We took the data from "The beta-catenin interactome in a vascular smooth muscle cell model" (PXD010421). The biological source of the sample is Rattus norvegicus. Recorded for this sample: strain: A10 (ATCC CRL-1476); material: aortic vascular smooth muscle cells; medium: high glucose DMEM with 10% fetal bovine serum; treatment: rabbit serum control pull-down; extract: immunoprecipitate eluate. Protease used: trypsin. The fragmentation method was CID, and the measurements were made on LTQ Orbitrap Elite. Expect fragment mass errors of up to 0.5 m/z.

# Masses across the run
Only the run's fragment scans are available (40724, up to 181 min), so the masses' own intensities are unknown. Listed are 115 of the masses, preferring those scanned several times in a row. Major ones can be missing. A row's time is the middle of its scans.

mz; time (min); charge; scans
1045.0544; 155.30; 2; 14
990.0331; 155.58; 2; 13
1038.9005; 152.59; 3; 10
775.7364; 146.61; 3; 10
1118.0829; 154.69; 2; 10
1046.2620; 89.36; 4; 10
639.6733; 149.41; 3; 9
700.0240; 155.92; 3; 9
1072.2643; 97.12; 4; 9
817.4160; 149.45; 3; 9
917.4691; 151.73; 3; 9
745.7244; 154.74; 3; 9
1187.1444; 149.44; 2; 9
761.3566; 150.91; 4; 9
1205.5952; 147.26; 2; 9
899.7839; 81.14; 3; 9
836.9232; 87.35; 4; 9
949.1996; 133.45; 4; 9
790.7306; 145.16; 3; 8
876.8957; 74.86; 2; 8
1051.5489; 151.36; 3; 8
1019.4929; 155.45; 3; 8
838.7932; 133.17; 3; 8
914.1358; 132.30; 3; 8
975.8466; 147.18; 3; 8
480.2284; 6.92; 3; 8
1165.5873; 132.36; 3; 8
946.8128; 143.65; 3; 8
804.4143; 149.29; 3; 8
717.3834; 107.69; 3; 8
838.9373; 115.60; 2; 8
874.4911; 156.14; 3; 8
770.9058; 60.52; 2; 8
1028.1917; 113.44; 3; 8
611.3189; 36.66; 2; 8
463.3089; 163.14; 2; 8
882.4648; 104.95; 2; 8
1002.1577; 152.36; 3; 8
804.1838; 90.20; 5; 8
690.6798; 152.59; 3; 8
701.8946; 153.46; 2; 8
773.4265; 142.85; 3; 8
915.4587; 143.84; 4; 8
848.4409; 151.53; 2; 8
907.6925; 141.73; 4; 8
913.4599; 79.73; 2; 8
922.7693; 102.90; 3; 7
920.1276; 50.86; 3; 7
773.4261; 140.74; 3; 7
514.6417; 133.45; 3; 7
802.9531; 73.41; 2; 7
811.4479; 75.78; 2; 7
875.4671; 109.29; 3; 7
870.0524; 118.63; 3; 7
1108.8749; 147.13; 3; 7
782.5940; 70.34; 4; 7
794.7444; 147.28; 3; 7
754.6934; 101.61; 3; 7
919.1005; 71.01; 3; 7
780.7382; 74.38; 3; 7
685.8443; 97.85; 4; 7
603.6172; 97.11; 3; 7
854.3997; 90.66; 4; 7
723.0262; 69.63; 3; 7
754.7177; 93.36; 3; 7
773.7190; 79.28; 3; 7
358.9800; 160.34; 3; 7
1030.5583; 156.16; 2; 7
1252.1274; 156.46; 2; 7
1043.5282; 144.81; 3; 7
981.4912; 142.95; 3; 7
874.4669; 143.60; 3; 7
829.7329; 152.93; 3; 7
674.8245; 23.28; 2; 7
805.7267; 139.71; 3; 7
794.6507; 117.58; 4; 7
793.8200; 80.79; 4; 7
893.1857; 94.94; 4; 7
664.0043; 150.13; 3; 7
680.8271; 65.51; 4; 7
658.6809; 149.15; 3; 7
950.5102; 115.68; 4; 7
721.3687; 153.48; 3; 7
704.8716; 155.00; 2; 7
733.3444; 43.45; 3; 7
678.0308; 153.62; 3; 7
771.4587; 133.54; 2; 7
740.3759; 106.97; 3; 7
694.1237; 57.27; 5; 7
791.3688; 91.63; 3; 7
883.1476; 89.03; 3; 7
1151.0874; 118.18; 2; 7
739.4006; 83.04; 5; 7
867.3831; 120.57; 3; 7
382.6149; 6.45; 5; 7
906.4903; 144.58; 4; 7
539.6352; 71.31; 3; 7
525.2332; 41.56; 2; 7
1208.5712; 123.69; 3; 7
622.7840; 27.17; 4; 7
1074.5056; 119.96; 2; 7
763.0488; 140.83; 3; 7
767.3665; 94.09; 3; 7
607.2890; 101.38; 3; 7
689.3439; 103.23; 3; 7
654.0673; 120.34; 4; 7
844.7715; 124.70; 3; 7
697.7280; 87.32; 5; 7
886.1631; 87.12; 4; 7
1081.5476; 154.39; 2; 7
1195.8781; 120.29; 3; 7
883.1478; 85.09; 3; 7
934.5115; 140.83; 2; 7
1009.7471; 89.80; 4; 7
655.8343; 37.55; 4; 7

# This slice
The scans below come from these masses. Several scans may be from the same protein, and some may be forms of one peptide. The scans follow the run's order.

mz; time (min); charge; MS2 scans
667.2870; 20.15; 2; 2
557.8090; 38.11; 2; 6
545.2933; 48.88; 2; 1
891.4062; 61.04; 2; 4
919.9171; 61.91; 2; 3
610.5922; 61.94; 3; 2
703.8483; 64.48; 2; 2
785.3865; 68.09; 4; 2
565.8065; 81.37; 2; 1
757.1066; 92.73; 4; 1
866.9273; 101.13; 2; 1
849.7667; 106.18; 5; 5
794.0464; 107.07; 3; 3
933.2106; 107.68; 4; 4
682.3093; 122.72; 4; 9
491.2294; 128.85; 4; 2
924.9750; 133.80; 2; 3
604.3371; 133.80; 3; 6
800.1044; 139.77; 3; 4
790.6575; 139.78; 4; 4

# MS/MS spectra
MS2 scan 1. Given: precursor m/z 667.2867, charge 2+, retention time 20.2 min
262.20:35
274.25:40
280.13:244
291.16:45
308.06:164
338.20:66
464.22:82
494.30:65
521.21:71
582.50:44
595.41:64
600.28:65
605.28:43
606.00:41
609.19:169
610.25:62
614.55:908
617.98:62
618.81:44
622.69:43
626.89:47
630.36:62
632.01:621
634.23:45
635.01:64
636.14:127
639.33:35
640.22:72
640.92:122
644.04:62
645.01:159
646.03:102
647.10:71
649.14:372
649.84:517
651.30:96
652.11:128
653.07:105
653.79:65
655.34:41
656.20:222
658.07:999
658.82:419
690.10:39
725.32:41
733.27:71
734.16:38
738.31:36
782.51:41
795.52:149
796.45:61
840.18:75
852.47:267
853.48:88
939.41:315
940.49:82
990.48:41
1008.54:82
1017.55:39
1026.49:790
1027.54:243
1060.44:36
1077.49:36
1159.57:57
Candidates:
- [Carbamidomethyl]-SYSSGGEDGYVR (55%)
- something unlisted (45%)
From: Eukaryotic translation initiation factor 3 subunit I (Eif3i, B0BNA7), if the peptide is right
Identified fragments: 658.07 precursor-H2O++, 1026.49 y10, 939.41 y9, 852.47 y8, 280.13 a2, 1027.54 y10 isotope, 609.19 y5, 308.06 b2, 795.52 y7, 853.48 y8 isotope, 940.49 y9 isotope, 464.22 b4-H2O, 1008.54 y10-H2O, 840.18 b8, 521.21 b5-H2O, 494.30 y4, 595.41 y11++, 610.25 y5 isotope, 796.45 y7 isotope, 1159.57 b11, 725.32 b7, 274.25 y2, 1060.44 b10, 738.31 y6

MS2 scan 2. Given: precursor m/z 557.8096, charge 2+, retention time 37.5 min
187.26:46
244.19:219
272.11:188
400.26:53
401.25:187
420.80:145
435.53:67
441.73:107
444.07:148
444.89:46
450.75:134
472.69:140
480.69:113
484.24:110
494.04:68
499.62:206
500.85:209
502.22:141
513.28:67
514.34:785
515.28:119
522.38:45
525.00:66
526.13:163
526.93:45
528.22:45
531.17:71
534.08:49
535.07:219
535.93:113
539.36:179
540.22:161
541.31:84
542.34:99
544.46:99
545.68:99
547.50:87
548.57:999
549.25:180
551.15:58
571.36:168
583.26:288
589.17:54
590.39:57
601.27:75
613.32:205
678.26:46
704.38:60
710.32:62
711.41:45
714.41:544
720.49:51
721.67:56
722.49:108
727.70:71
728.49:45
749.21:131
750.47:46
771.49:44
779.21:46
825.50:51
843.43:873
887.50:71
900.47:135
Candidates:
- LTADLTLDPR (98%)
From: RING finger protein 39 (Rnf39, Q920M2)
Identified fragments: 548.57 precursor-H2O++, 843.43 b8, 514.34 b5, 714.41 y6, 583.26 y5-H2O, 272.11 y2, 401.25 b4, 900.47 y8, 450.75 y8++, 515.28 b5 isotope, 601.27 y5, 710.32 b7-H2O, 825.50 b8-H2O, 187.26 a2

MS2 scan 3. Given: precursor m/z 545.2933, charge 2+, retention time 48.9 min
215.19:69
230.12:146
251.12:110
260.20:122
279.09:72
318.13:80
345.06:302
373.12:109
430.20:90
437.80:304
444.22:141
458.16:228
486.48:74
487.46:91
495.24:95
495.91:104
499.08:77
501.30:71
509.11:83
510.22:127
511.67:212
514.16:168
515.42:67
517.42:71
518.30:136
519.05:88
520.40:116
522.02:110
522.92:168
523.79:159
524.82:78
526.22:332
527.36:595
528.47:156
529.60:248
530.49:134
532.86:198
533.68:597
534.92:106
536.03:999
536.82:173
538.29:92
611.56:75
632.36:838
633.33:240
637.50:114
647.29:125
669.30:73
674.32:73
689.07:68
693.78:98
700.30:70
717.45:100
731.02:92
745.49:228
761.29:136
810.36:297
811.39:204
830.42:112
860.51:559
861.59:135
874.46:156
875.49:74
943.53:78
Candidates:
- [Carbamidomethyl]-GDDLSTAILK (55%)
- GD[Carbamidomethyl]DLSTAILK (15%)
- something unlisted (30%)
The peaks do not settle the modification site.
From: Transitional endoplasmic reticulum ATPase (Vcp, P46462), if the peptide is right
Identified fragments, taking the likeliest candidate: 536.03 precursor-H2O++, 632.36 y6, 860.51 y8, 345.06 b3, 633.33 y6 isotope, 458.16 b4, 745.49 y7, 230.12 b2, 444.22 y4, 861.59 y8 isotope, 260.20 y2, 830.42 b8, 373.12 y3 or y7++, 430.20 a4, 943.53 b9, 700.30 b7-NH3

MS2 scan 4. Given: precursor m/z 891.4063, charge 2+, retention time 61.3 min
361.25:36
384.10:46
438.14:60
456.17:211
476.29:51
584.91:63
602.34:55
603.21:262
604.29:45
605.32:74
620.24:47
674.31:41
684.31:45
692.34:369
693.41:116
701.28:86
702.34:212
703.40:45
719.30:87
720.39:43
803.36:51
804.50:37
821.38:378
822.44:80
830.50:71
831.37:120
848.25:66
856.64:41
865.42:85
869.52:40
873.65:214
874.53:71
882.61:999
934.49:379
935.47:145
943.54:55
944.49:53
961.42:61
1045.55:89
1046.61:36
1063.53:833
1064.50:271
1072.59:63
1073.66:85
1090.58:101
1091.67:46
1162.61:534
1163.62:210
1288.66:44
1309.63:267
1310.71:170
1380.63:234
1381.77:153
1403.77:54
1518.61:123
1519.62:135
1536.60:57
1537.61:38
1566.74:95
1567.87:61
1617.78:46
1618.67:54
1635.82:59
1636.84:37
Candidates:
- QSGEAFVELESEDDVK (99%)
From: Heterogeneous nuclear ribonucleoprotein F (Hnrnpf, Q794E4)
Identified fragments: 882.61 precursor-H2O++, 1063.53 y9, 1162.61 y10, 934.49 y8, 821.38 y7, 692.34 y6, 1064.50 y9 isotope, 1309.63 y11, 603.21 b6-NH3, 1380.63 y12, 702.34 b7-NH3, 456.17 b5-NH3, 1163.62 y10 isotope, 1310.71 y11 isotope, 1381.77 y12 isotope, 935.47 y8 isotope, 1519.62 b14-NH3, 1518.61 b14-H2O, 831.37 b8-NH3, 693.41 y6 isotope, 1090.58 b10, 1566.74 y14, 1045.55 y9-H2O, 719.30 b7, 701.28 b7-H2O, 822.44 y7 isotope, 605.32 y5, 830.50 b8-H2O, 1072.59 b10-H2O, 1567.87 y14 isotope, 961.42 b9, 1536.60 b14, 602.34 b6-H2O, 943.54 b9-H2O, 1403.77 b13-H2O, 1618.67 b15-NH3, 803.36 y7-H2O, 476.29 y4, 620.24 b6, 1091.67 b10 isotope, 1617.78 b15-H2O, 384.10 b4-H2O, 703.40 b7-NH3 isotope, 604.29 b6-NH3 isotope, 1288.66 b12-H2O, 720.39 b7 isotope, 674.31 y6-H2O, 1537.61 b14 isotope, 1046.61 y9-H2O isotope, 361.25 y3

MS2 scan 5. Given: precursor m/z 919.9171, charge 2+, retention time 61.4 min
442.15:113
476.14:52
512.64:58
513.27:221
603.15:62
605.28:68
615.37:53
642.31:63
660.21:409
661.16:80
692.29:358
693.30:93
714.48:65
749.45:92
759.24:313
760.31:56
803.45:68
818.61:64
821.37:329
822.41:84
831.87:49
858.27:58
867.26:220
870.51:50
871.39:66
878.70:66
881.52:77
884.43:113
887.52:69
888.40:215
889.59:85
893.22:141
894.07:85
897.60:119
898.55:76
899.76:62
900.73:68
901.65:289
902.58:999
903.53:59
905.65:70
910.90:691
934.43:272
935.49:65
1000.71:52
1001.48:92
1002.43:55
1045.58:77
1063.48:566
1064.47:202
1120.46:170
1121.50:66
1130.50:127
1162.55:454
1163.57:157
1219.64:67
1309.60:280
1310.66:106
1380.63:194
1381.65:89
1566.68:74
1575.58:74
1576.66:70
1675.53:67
Candidates:
- QSGE[Carbamidomethyl]AFVELESEDDVK (35%)
- [Carbamidomethyl]-QSGEAFVELESEDDVK (10%)
- something unlisted (55%)
The peaks do not settle the modification site.
From: Heterogeneous nuclear ribonucleoprotein F (Hnrnpf, Q794E4), if the peptide is right
Identified fragments, taking the likeliest candidate: 910.90 precursor-H2O++, 1063.48 y9, 1162.55 y10, 660.21 b6-NH3, 692.29 y6, 821.37 y7, 759.24 b7-NH3, 1309.60 y11, 934.43 y8, 513.27 b5-NH3, 888.40 b8-NH3, 1064.47 y9 isotope, 1380.63 y12, 1163.57 y10 isotope, 1130.50 b10-NH3, 442.15 b4-NH3, 1310.66 y11 isotope, 693.30 y6 isotope, 1001.48 b9-NH3, 1381.65 y12 isotope, 889.59 b8-NH3 isotope, 822.41 y7 isotope, 661.16 b6-NH3 isotope, 1045.58 y9-H2O, 1566.68 y13, 1575.58 b14-H2O, 887.52 b8-H2O, 605.28 y5, 935.49 y8 isotope, 760.31 b7-NH3 isotope, 1002.43 b9-NH3 isotope, 476.14 y4

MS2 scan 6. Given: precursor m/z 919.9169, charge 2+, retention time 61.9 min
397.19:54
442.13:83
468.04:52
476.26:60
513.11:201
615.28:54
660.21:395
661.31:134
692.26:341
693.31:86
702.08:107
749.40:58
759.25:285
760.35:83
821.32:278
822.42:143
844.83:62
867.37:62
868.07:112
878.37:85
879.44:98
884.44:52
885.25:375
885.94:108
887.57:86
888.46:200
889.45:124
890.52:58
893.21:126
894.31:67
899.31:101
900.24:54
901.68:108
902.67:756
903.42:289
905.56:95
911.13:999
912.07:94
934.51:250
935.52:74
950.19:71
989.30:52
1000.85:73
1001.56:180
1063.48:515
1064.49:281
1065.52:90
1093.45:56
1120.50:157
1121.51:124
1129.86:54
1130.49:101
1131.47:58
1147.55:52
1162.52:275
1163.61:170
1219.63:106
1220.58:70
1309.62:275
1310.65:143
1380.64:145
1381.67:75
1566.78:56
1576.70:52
Candidates:
- QSGE[Carbamidomethyl]AFVELESEDDVK (45%)
- [Carbamidomethyl]-QSGEAFVELESEDDVK (30%)
- something unlisted (25%)
The peaks do not settle the modification site.
From: Heterogeneous nuclear ribonucleoprotein F (Hnrnpf, Q794E4), if the peptide is right
Identified fragments, taking the likeliest candidate: 911.13 precursor-H2O++, 1063.48 y9, 660.21 b6-NH3, 692.26 y6, 759.25 b7-NH3, 1064.49 y9 isotope, 821.32 y7, 1309.62 y11, 1162.52 y10, 934.51 y8, 513.11 b5-NH3, 1163.61 y10 isotope, 1380.64 y12, 822.42 y7 isotope, 1310.65 y11 isotope, 661.31 b6-NH3 isotope, 1130.49 b10-NH3, 693.31 y6 isotope, 442.13 b4-NH3, 760.35 b7-NH3 isotope, 1381.67 y12 isotope, 935.52 y8 isotope, 476.26 y4, 1131.47 b10-NH3 isotope, 1566.78 y13, 1576.70 b14-NH3, 1147.55 b10

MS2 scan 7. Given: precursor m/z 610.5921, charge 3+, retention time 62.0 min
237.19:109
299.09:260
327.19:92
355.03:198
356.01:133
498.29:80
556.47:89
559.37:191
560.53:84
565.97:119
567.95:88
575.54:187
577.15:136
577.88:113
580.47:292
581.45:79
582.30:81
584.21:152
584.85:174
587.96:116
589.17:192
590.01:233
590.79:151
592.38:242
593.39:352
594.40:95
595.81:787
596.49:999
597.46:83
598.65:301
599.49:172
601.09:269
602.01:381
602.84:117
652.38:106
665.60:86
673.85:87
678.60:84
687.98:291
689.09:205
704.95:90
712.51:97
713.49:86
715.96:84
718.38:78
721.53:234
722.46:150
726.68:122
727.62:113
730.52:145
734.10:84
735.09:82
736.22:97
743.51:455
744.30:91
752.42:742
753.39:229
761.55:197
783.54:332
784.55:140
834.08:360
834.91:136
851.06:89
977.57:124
Candidates: unknown

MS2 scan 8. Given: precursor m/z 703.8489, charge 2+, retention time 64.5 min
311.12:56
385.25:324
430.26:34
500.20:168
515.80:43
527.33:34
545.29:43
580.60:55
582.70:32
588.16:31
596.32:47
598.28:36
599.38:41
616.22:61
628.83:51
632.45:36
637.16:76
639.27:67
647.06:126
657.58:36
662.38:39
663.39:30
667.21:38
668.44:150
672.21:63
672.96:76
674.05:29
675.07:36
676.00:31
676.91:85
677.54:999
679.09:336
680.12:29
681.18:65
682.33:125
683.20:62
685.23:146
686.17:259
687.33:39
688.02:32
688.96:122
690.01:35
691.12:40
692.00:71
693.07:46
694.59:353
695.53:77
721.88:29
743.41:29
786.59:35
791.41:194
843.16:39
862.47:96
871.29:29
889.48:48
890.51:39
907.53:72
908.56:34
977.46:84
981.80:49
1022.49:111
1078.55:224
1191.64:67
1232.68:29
Candidates:
- [Carbamidomethyl]-GTITDASGFDPLR (60%)
- something unlisted (40%)
From: Annexin (Anxa11, F7FLB7), if the peptide is right
Identified fragments: 694.59 precursor-H2O++, 385.25 y3, 1078.55 y10, 791.41 y7, 500.20 y4, 685.23 b7-H2O, 647.06 y12++, 1022.49 b10, 862.47 y8, 977.46 y9, 907.53 b9, 1191.64 y11, 616.22 b6, 311.12 b3-H2O, 889.48 b9-H2O, 596.32 y11++, 545.29 b5, 598.28 b6-H2O, 908.56 b9 isotope, 430.26 b4, 527.33 b5-H2O, 1232.68 b12

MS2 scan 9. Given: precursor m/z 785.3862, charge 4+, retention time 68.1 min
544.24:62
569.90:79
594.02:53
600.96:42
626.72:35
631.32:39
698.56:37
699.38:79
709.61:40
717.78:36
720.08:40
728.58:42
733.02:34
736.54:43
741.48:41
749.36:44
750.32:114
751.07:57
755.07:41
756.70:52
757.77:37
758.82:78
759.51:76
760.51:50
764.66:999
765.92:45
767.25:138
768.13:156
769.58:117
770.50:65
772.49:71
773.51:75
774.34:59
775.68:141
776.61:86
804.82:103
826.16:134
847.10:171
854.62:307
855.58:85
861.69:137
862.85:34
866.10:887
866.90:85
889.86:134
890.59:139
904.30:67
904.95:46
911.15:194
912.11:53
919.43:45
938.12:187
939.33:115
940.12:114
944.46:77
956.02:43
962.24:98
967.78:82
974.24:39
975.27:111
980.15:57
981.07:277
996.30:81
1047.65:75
Candidates:
- [Carbamidomethyl]-VVETDPSPYC[Carbamidomethyl]IVAPDTVIHC[Carbamidomethyl]EGEPIKR (25%)
- VVETDPSPYC[Carbamidomethyl]IVAPDTVIH[Carbamidomethyl]C[Carbamidomethyl]EGEPIKR (10%)
- VVETDPSPYC[Carbamidomethyl]IVAPD[Carbamidomethyl]TVIHC[Carbamidomethyl]EGEPIKR (5%)
- VVE[Carbamidomethyl]TDPSPYC[Carbamidomethyl]IVAPDTVIHC[Carbamidomethyl]EGEPIKR (5%)
- something unlisted (55%)
The peaks do not settle the modification site.
From: Transitional endoplasmic reticulum ATPase (Vcp, P46462), if the peptide is right
Identified fragments, taking the likeliest candidate: 911.15 y16++, 847.10 y22+++, 861.69 y15++, 826.16 y14++, 967.78 y17++, 699.38 y6

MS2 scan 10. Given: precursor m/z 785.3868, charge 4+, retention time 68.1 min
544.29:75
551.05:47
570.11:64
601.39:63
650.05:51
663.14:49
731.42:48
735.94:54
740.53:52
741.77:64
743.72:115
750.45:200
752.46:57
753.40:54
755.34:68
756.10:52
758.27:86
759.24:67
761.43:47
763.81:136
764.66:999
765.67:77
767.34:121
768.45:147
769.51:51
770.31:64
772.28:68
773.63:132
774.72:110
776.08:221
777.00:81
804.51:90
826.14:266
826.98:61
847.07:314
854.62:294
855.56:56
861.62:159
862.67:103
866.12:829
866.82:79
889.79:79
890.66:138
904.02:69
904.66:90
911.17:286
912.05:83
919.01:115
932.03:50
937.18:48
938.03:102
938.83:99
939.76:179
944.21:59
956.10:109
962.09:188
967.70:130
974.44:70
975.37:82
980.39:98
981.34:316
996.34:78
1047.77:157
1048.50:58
Candidates: unidentified

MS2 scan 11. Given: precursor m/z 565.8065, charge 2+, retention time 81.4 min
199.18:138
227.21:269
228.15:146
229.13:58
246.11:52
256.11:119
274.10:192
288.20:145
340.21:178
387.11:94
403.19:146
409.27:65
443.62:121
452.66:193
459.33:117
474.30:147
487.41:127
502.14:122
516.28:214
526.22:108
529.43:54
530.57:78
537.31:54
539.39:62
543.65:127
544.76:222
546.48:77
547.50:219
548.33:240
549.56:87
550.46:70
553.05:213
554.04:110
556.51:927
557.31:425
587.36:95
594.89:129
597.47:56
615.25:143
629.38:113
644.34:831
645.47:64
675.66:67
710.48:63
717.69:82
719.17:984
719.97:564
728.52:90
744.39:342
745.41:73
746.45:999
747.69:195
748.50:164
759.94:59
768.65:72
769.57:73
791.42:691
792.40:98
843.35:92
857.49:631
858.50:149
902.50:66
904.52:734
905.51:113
Candidates:
- [Carbamidomethyl]-SELDLLDIR (75%)
- something unlisted (25%)
From: Annexin (Anxa11, F7FLB7), if the peptide is right
Identified fragments: 556.51 precursor-H2O++, 857.49 y7, 744.39 y6, 516.28 y4, 274.10 b2, 858.50 y7 isotope, 403.19 y3, 288.20 y2, 615.25 b5, 502.14 b4, 256.11 b2-H2O, 629.38 y5, 387.11 b3, 843.35 b7, 745.41 y6 isotope, 710.48 b6-H2O, 246.11 a2

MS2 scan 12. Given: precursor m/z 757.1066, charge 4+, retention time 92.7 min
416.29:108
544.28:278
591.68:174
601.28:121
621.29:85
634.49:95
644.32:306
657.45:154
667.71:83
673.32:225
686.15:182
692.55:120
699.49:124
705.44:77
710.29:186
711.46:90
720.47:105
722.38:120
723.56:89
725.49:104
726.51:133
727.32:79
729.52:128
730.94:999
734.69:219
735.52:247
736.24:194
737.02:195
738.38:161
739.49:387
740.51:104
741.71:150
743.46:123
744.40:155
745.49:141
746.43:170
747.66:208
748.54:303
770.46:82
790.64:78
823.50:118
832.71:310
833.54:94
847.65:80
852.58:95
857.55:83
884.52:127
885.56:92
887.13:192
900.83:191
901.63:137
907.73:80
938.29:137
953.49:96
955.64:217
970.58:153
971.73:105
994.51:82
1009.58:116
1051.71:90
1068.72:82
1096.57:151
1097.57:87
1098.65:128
Candidates:
- ITSAVWGPLGEC[Carbamidomethyl]IIAGHESGELNQYSAK and a calcium ion in place of two protons (+37.947 Da), position not fixed by the fragments (40%)
- something unlisted (60%)
From: Eukaryotic translation initiation factor 3 subunit I (Eif3i, B0BNA7), if the peptide is right
Identified fragments: 832.71 b16++, 900.83 b17++, 710.29 y6, 1096.57 y10, 823.50 y7, 1009.58 y9, 711.46 y6 isotope, 1097.57 y10 isotope, 907.73 b9-H2O

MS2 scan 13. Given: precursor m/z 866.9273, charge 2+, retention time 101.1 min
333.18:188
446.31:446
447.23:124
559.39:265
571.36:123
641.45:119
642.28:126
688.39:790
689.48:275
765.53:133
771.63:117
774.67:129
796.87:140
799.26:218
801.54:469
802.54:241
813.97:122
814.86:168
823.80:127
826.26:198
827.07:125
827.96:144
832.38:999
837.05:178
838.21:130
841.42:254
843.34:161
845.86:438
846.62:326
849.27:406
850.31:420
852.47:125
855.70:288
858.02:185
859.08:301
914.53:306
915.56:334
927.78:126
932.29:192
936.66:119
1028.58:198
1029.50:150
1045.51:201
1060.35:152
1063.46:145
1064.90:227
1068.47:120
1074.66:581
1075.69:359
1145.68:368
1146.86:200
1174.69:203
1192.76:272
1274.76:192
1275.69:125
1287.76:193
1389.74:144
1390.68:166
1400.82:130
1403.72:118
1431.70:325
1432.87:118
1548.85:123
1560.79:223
Candidates: no confident match

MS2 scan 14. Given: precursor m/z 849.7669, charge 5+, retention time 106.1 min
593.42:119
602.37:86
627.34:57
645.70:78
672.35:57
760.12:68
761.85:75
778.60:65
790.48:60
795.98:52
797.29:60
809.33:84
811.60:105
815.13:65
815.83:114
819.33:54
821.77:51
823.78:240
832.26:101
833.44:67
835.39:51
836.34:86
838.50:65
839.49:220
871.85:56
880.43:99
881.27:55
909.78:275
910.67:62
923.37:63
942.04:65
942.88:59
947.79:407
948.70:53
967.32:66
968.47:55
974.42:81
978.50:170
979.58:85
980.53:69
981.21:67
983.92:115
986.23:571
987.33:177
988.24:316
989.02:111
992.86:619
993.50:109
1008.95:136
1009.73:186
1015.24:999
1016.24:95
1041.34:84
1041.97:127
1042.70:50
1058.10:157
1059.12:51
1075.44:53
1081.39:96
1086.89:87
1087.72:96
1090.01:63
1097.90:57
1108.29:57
Candidates:
- DYGPRPDADSESDNSDNNTIFVQGLGEGVSTDQVGEFFK + a calcium ion in place of two protons (+37.947 Da) (site open) (40%)
- something unlisted (60%)
From: TATA-box binding protein associated factor 15 (Taf15, B2RYG5), if the peptide is right
Identified fragments: 1041.97 y19++, 602.37 b11++, 836.34 y7-H2O, 627.34 y5

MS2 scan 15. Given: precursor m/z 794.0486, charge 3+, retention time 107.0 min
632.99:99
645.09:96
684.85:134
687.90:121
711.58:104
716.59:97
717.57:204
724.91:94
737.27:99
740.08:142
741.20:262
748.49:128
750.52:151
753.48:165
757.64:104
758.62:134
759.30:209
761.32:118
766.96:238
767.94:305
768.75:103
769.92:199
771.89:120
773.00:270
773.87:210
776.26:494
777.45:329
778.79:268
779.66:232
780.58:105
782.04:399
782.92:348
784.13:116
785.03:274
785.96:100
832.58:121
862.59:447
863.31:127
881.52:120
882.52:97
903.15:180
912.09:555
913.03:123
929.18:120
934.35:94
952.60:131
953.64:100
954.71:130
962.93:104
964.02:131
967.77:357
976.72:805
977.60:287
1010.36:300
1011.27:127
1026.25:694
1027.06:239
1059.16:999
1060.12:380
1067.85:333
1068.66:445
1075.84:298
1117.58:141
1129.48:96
Candidates:
- ETVVEVPQVTWEDIGGLEDVK with a potassium ion in place of a proton (+37.956 Da); the site is not settled (40%)
- something unlisted (60%)
From: Transitional endoplasmic reticulum ATPase (Vcp, P46462), if the peptide is right
Identified fragments: 1059.16 b19-H2O++, 976.72 y17++, 1026.25 y18++, 912.09 y16++, 776.26 b13++, 862.59 y15++, 1067.85 b19++, 1010.36 b18++, 1075.84 y19++, 832.58 b14++

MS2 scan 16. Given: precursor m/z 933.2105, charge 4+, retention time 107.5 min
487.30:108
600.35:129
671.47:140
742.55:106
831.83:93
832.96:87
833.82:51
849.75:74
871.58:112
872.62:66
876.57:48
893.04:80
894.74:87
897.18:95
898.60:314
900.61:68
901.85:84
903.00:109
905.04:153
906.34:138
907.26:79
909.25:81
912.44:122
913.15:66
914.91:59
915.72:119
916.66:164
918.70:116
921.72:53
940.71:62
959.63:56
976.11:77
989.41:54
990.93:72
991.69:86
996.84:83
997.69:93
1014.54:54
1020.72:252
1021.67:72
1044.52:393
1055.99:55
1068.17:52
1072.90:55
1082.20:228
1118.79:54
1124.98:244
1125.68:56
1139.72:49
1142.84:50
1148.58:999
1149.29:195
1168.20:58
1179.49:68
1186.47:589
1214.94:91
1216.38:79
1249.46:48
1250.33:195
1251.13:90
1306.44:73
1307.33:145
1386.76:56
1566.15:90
Candidates: unknown

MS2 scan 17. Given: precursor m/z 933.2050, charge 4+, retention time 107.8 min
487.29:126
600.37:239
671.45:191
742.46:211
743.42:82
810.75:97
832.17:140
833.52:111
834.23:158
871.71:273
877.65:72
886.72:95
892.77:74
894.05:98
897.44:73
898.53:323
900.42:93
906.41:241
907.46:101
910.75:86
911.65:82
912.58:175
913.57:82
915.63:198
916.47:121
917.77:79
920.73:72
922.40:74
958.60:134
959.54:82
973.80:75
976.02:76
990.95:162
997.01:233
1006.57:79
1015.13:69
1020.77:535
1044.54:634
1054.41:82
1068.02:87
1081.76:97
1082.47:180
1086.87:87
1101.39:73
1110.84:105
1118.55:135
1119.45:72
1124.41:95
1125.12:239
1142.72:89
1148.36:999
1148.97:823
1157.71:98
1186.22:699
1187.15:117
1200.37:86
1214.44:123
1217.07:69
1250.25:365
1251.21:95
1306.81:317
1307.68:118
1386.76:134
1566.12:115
Candidates: unknown

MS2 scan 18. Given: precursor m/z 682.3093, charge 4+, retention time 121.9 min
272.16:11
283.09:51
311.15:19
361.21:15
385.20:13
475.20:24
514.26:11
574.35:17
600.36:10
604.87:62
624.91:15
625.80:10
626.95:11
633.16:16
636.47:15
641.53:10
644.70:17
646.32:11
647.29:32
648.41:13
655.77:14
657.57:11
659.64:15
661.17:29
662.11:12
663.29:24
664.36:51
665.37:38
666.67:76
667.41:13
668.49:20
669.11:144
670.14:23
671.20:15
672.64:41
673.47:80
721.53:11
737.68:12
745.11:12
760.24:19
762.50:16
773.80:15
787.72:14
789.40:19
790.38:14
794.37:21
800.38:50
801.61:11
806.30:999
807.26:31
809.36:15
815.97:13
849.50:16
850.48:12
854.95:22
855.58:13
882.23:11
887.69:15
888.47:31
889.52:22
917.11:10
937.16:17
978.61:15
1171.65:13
Candidates:
- YFPDVTVTWEVDGTTQTTGIENSK with a calcium ion in place of two protons (+37.947 Da); the site is not settled (40%)
- something unlisted (60%)
Identified fragments: 806.30 b14++, 669.11 b11++, 283.09 a2, 800.38 y15-H2O++, 794.37 a7

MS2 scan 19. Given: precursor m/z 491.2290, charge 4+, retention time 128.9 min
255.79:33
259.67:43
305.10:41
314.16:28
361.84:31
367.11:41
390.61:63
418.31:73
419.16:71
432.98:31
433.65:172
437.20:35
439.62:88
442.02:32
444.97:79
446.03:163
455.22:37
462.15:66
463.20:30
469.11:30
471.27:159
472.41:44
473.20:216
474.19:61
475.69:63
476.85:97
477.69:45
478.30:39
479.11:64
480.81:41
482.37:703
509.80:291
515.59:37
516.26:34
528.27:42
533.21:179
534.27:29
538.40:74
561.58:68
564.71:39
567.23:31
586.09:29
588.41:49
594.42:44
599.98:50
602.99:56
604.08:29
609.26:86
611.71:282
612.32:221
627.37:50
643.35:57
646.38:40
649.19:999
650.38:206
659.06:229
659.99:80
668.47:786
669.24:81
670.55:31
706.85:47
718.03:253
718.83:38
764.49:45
Candidates:
- QAAPC[Carbamidomethyl]VLFFDELDSIAK with a calcium ion in place of two protons (+37.947 Da) (unlocalised) (40%)
- something unlisted (60%)
From: Transitional endoplasmic reticulum ATPase (Vcp, P46462), if the peptide is right
Identified fragments: 668.47 y11++, 611.71 y10++, 718.03 y12++, 659.06 b11++, 533.21 y5, 609.26 b6-H2O, 418.31 y4, 627.37 b6, 528.27 b5, 646.38 y6, 534.27 y5 isotope

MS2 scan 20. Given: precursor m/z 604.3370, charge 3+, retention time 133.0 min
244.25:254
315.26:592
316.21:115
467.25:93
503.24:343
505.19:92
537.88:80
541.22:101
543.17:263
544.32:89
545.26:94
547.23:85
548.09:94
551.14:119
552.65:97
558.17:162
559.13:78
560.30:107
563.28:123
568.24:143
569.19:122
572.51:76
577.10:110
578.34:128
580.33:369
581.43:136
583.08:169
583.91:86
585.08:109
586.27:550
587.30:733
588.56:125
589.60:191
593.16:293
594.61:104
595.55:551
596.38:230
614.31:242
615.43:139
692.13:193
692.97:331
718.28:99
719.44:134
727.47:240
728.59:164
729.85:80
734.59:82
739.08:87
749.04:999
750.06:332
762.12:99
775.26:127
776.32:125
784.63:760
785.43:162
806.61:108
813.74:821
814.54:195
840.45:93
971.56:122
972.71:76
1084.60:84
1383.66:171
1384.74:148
Candidates:
- NAPAIIFIDELDAIAPK (99%)
From: Transitional endoplasmic reticulum ATPase (Vcp, P46462)
Identified fragments: 749.04 b14++, 813.74 y15++, 784.63 b15++, 315.26 y3, 580.33 b6, 543.17 y10++ or b10++, 244.25 y2, 614.31 y6, 727.47 y7 or b7, 1383.66 b13, 1384.74 b13 isotope, 581.43 b6 isotope, 563.28 b6-NH3, 971.56 y9, 840.45 b8, 467.25 b5, 1084.60 y10 or b10, 729.85 y13++, 972.71 y9 isotope

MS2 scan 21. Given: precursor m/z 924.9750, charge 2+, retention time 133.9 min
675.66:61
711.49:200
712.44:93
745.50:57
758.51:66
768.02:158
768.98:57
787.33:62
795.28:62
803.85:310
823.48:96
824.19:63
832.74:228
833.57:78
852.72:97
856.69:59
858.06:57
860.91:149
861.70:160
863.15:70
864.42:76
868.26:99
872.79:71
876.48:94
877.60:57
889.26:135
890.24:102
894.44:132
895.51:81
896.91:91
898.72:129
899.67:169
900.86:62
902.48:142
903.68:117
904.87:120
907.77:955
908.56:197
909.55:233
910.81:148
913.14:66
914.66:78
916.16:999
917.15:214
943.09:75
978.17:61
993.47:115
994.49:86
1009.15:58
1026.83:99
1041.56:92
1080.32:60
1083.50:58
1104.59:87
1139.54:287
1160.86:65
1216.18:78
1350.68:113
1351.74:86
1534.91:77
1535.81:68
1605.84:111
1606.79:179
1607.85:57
Candidates:
- NAPAIIFIDELDAIAPK plus a calcium ion in place of two protons (+37.947 Da), site not determined (40%)
- something unlisted (60%)
From: Transitional endoplasmic reticulum ATPase (Vcp, P46462), if the peptide is right
Identified fragments: 916.16 precursor-H2O++, 832.74 y15++, 894.44 y8, 1350.68 b12, 1605.84 b15, 868.26 y16++, 823.48 b8-NH3 or y15-H2O++, 876.48 y8-H2O, 1104.59 b10-H2O or y10-H2O, 1351.74 b12 isotope, 895.51 y8 isotope, 1534.91 b14, 1535.81 b14 isotope, 877.60 y8-H2O isotope

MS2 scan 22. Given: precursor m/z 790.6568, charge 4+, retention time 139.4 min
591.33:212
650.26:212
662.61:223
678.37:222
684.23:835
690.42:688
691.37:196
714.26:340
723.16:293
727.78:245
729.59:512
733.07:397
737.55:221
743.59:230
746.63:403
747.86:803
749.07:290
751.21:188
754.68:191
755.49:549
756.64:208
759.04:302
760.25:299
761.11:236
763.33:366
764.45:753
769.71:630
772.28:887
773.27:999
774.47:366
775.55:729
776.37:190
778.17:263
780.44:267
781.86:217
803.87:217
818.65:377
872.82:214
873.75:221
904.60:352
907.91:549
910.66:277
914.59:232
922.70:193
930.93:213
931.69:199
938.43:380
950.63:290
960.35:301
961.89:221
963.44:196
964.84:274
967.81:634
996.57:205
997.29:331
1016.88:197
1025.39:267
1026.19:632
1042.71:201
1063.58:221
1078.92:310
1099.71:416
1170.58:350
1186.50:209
Candidates: unassigned

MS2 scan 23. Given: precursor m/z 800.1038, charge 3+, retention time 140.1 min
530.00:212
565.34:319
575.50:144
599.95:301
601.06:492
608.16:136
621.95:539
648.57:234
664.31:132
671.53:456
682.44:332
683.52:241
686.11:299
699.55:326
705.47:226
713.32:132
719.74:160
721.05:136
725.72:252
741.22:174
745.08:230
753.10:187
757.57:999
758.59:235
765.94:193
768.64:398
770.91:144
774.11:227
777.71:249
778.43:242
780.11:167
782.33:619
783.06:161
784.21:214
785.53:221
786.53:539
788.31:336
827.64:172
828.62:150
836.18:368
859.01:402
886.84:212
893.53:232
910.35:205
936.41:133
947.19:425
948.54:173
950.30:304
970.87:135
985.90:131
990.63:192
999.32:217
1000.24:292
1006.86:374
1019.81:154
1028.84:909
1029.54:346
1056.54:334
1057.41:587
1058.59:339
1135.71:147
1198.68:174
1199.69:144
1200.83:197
Candidates:
- [Carbamidomethyl]-SNVKPNSGELDPLYVVEVLLR (65%)
- something unlisted (35%)
From: Exosome RNA helicase MTR4 (Mtrex, A0A8I5ZXU0), if the peptide is right
Identified fragments: 786.53 b14++, 601.06 y10++, 836.18 b15++, 1056.54 b19++, 565.34 b5-H2O, 950.30 b17++, 599.95 b11++, 648.57 b12++, 784.21 b7, 1200.83 y10, 990.63 y8, 1198.68 b11, 827.64 y7, 1199.69 b11 isotope

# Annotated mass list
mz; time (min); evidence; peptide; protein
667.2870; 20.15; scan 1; [Carbamidomethyl]-SYSSGGEDGYVR (uncertain); Eif3i, if the peptide is right
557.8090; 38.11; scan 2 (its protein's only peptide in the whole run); LTADLTLDPR; Rnf39 (rests on one peptide)
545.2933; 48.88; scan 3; [Carbamidomethyl]-GDDLSTAILK (uncertain); Vcp, if the peptide is right
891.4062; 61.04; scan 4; QSGEAFVELESEDDVK; Hnrnpf
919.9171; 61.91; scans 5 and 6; QSGE[Carbamidomethyl]AFVELESEDDVK (only a guess); Hnrnpf, if the peptide is right
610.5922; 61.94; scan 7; unknown; -
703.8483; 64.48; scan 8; [Carbamidomethyl]-GTITDASGFDPLR (uncertain); Anxa11, if the peptide is right
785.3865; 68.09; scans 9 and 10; [Carbamidomethyl]-VVETDPSPYC[Carbamidomethyl]IVAPDTVIHC[Carbamidomethyl]EGEPIKR (only a guess); Vcp, if the peptide is right
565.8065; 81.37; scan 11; [Carbamidomethyl]-SELDLLDIR (uncertain); Anxa11, if the peptide is right
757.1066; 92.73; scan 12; ITSAVWGPLGEC[Carbamidomethyl]IIAGHESGELNQYSAK and a calcium ion in place of two protons (+37.947 Da), position not fixed by the fragments (only a guess); Eif3i, if the peptide is right
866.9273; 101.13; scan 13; unknown; -
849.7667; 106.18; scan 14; DYGPRPDADSESDNSDNNTIFVQGLGEGVSTDQVGEFFK with a calcium ion in place of two protons (+37.947 Da); the site is not settled (only a guess); Taf15, if the peptide is right
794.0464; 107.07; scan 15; ETVVEVPQVTWEDIGGLEDVK and a potassium ion in place of a proton (+37.956 Da), position not fixed by the fragments (only a guess); Vcp, if the peptide is right
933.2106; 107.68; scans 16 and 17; unknown; -
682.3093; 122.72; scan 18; YFPDVTVTWEVDGTTQTTGIENSK plus a calcium ion in place of two protons (+37.947 Da), site not determined (only a guess); -
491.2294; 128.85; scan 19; QAAPC[Carbamidomethyl]VLFFDELDSIAK plus a calcium ion in place of two protons (+37.947 Da), site not determined (only a guess); Vcp, if the peptide is right
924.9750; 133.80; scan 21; NAPAIIFIDELDAIAPK with a calcium ion in place of two protons (+37.947 Da); the site is not settled (only a guess); Vcp, if the peptide is right
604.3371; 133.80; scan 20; NAPAIIFIDELDAIAPK; Vcp
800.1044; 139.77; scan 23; [Carbamidomethyl]-SNVKPNSGELDPLYVVEVLLR (uncertain); Mtrex, if the peptide is right
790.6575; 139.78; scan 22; unknown; -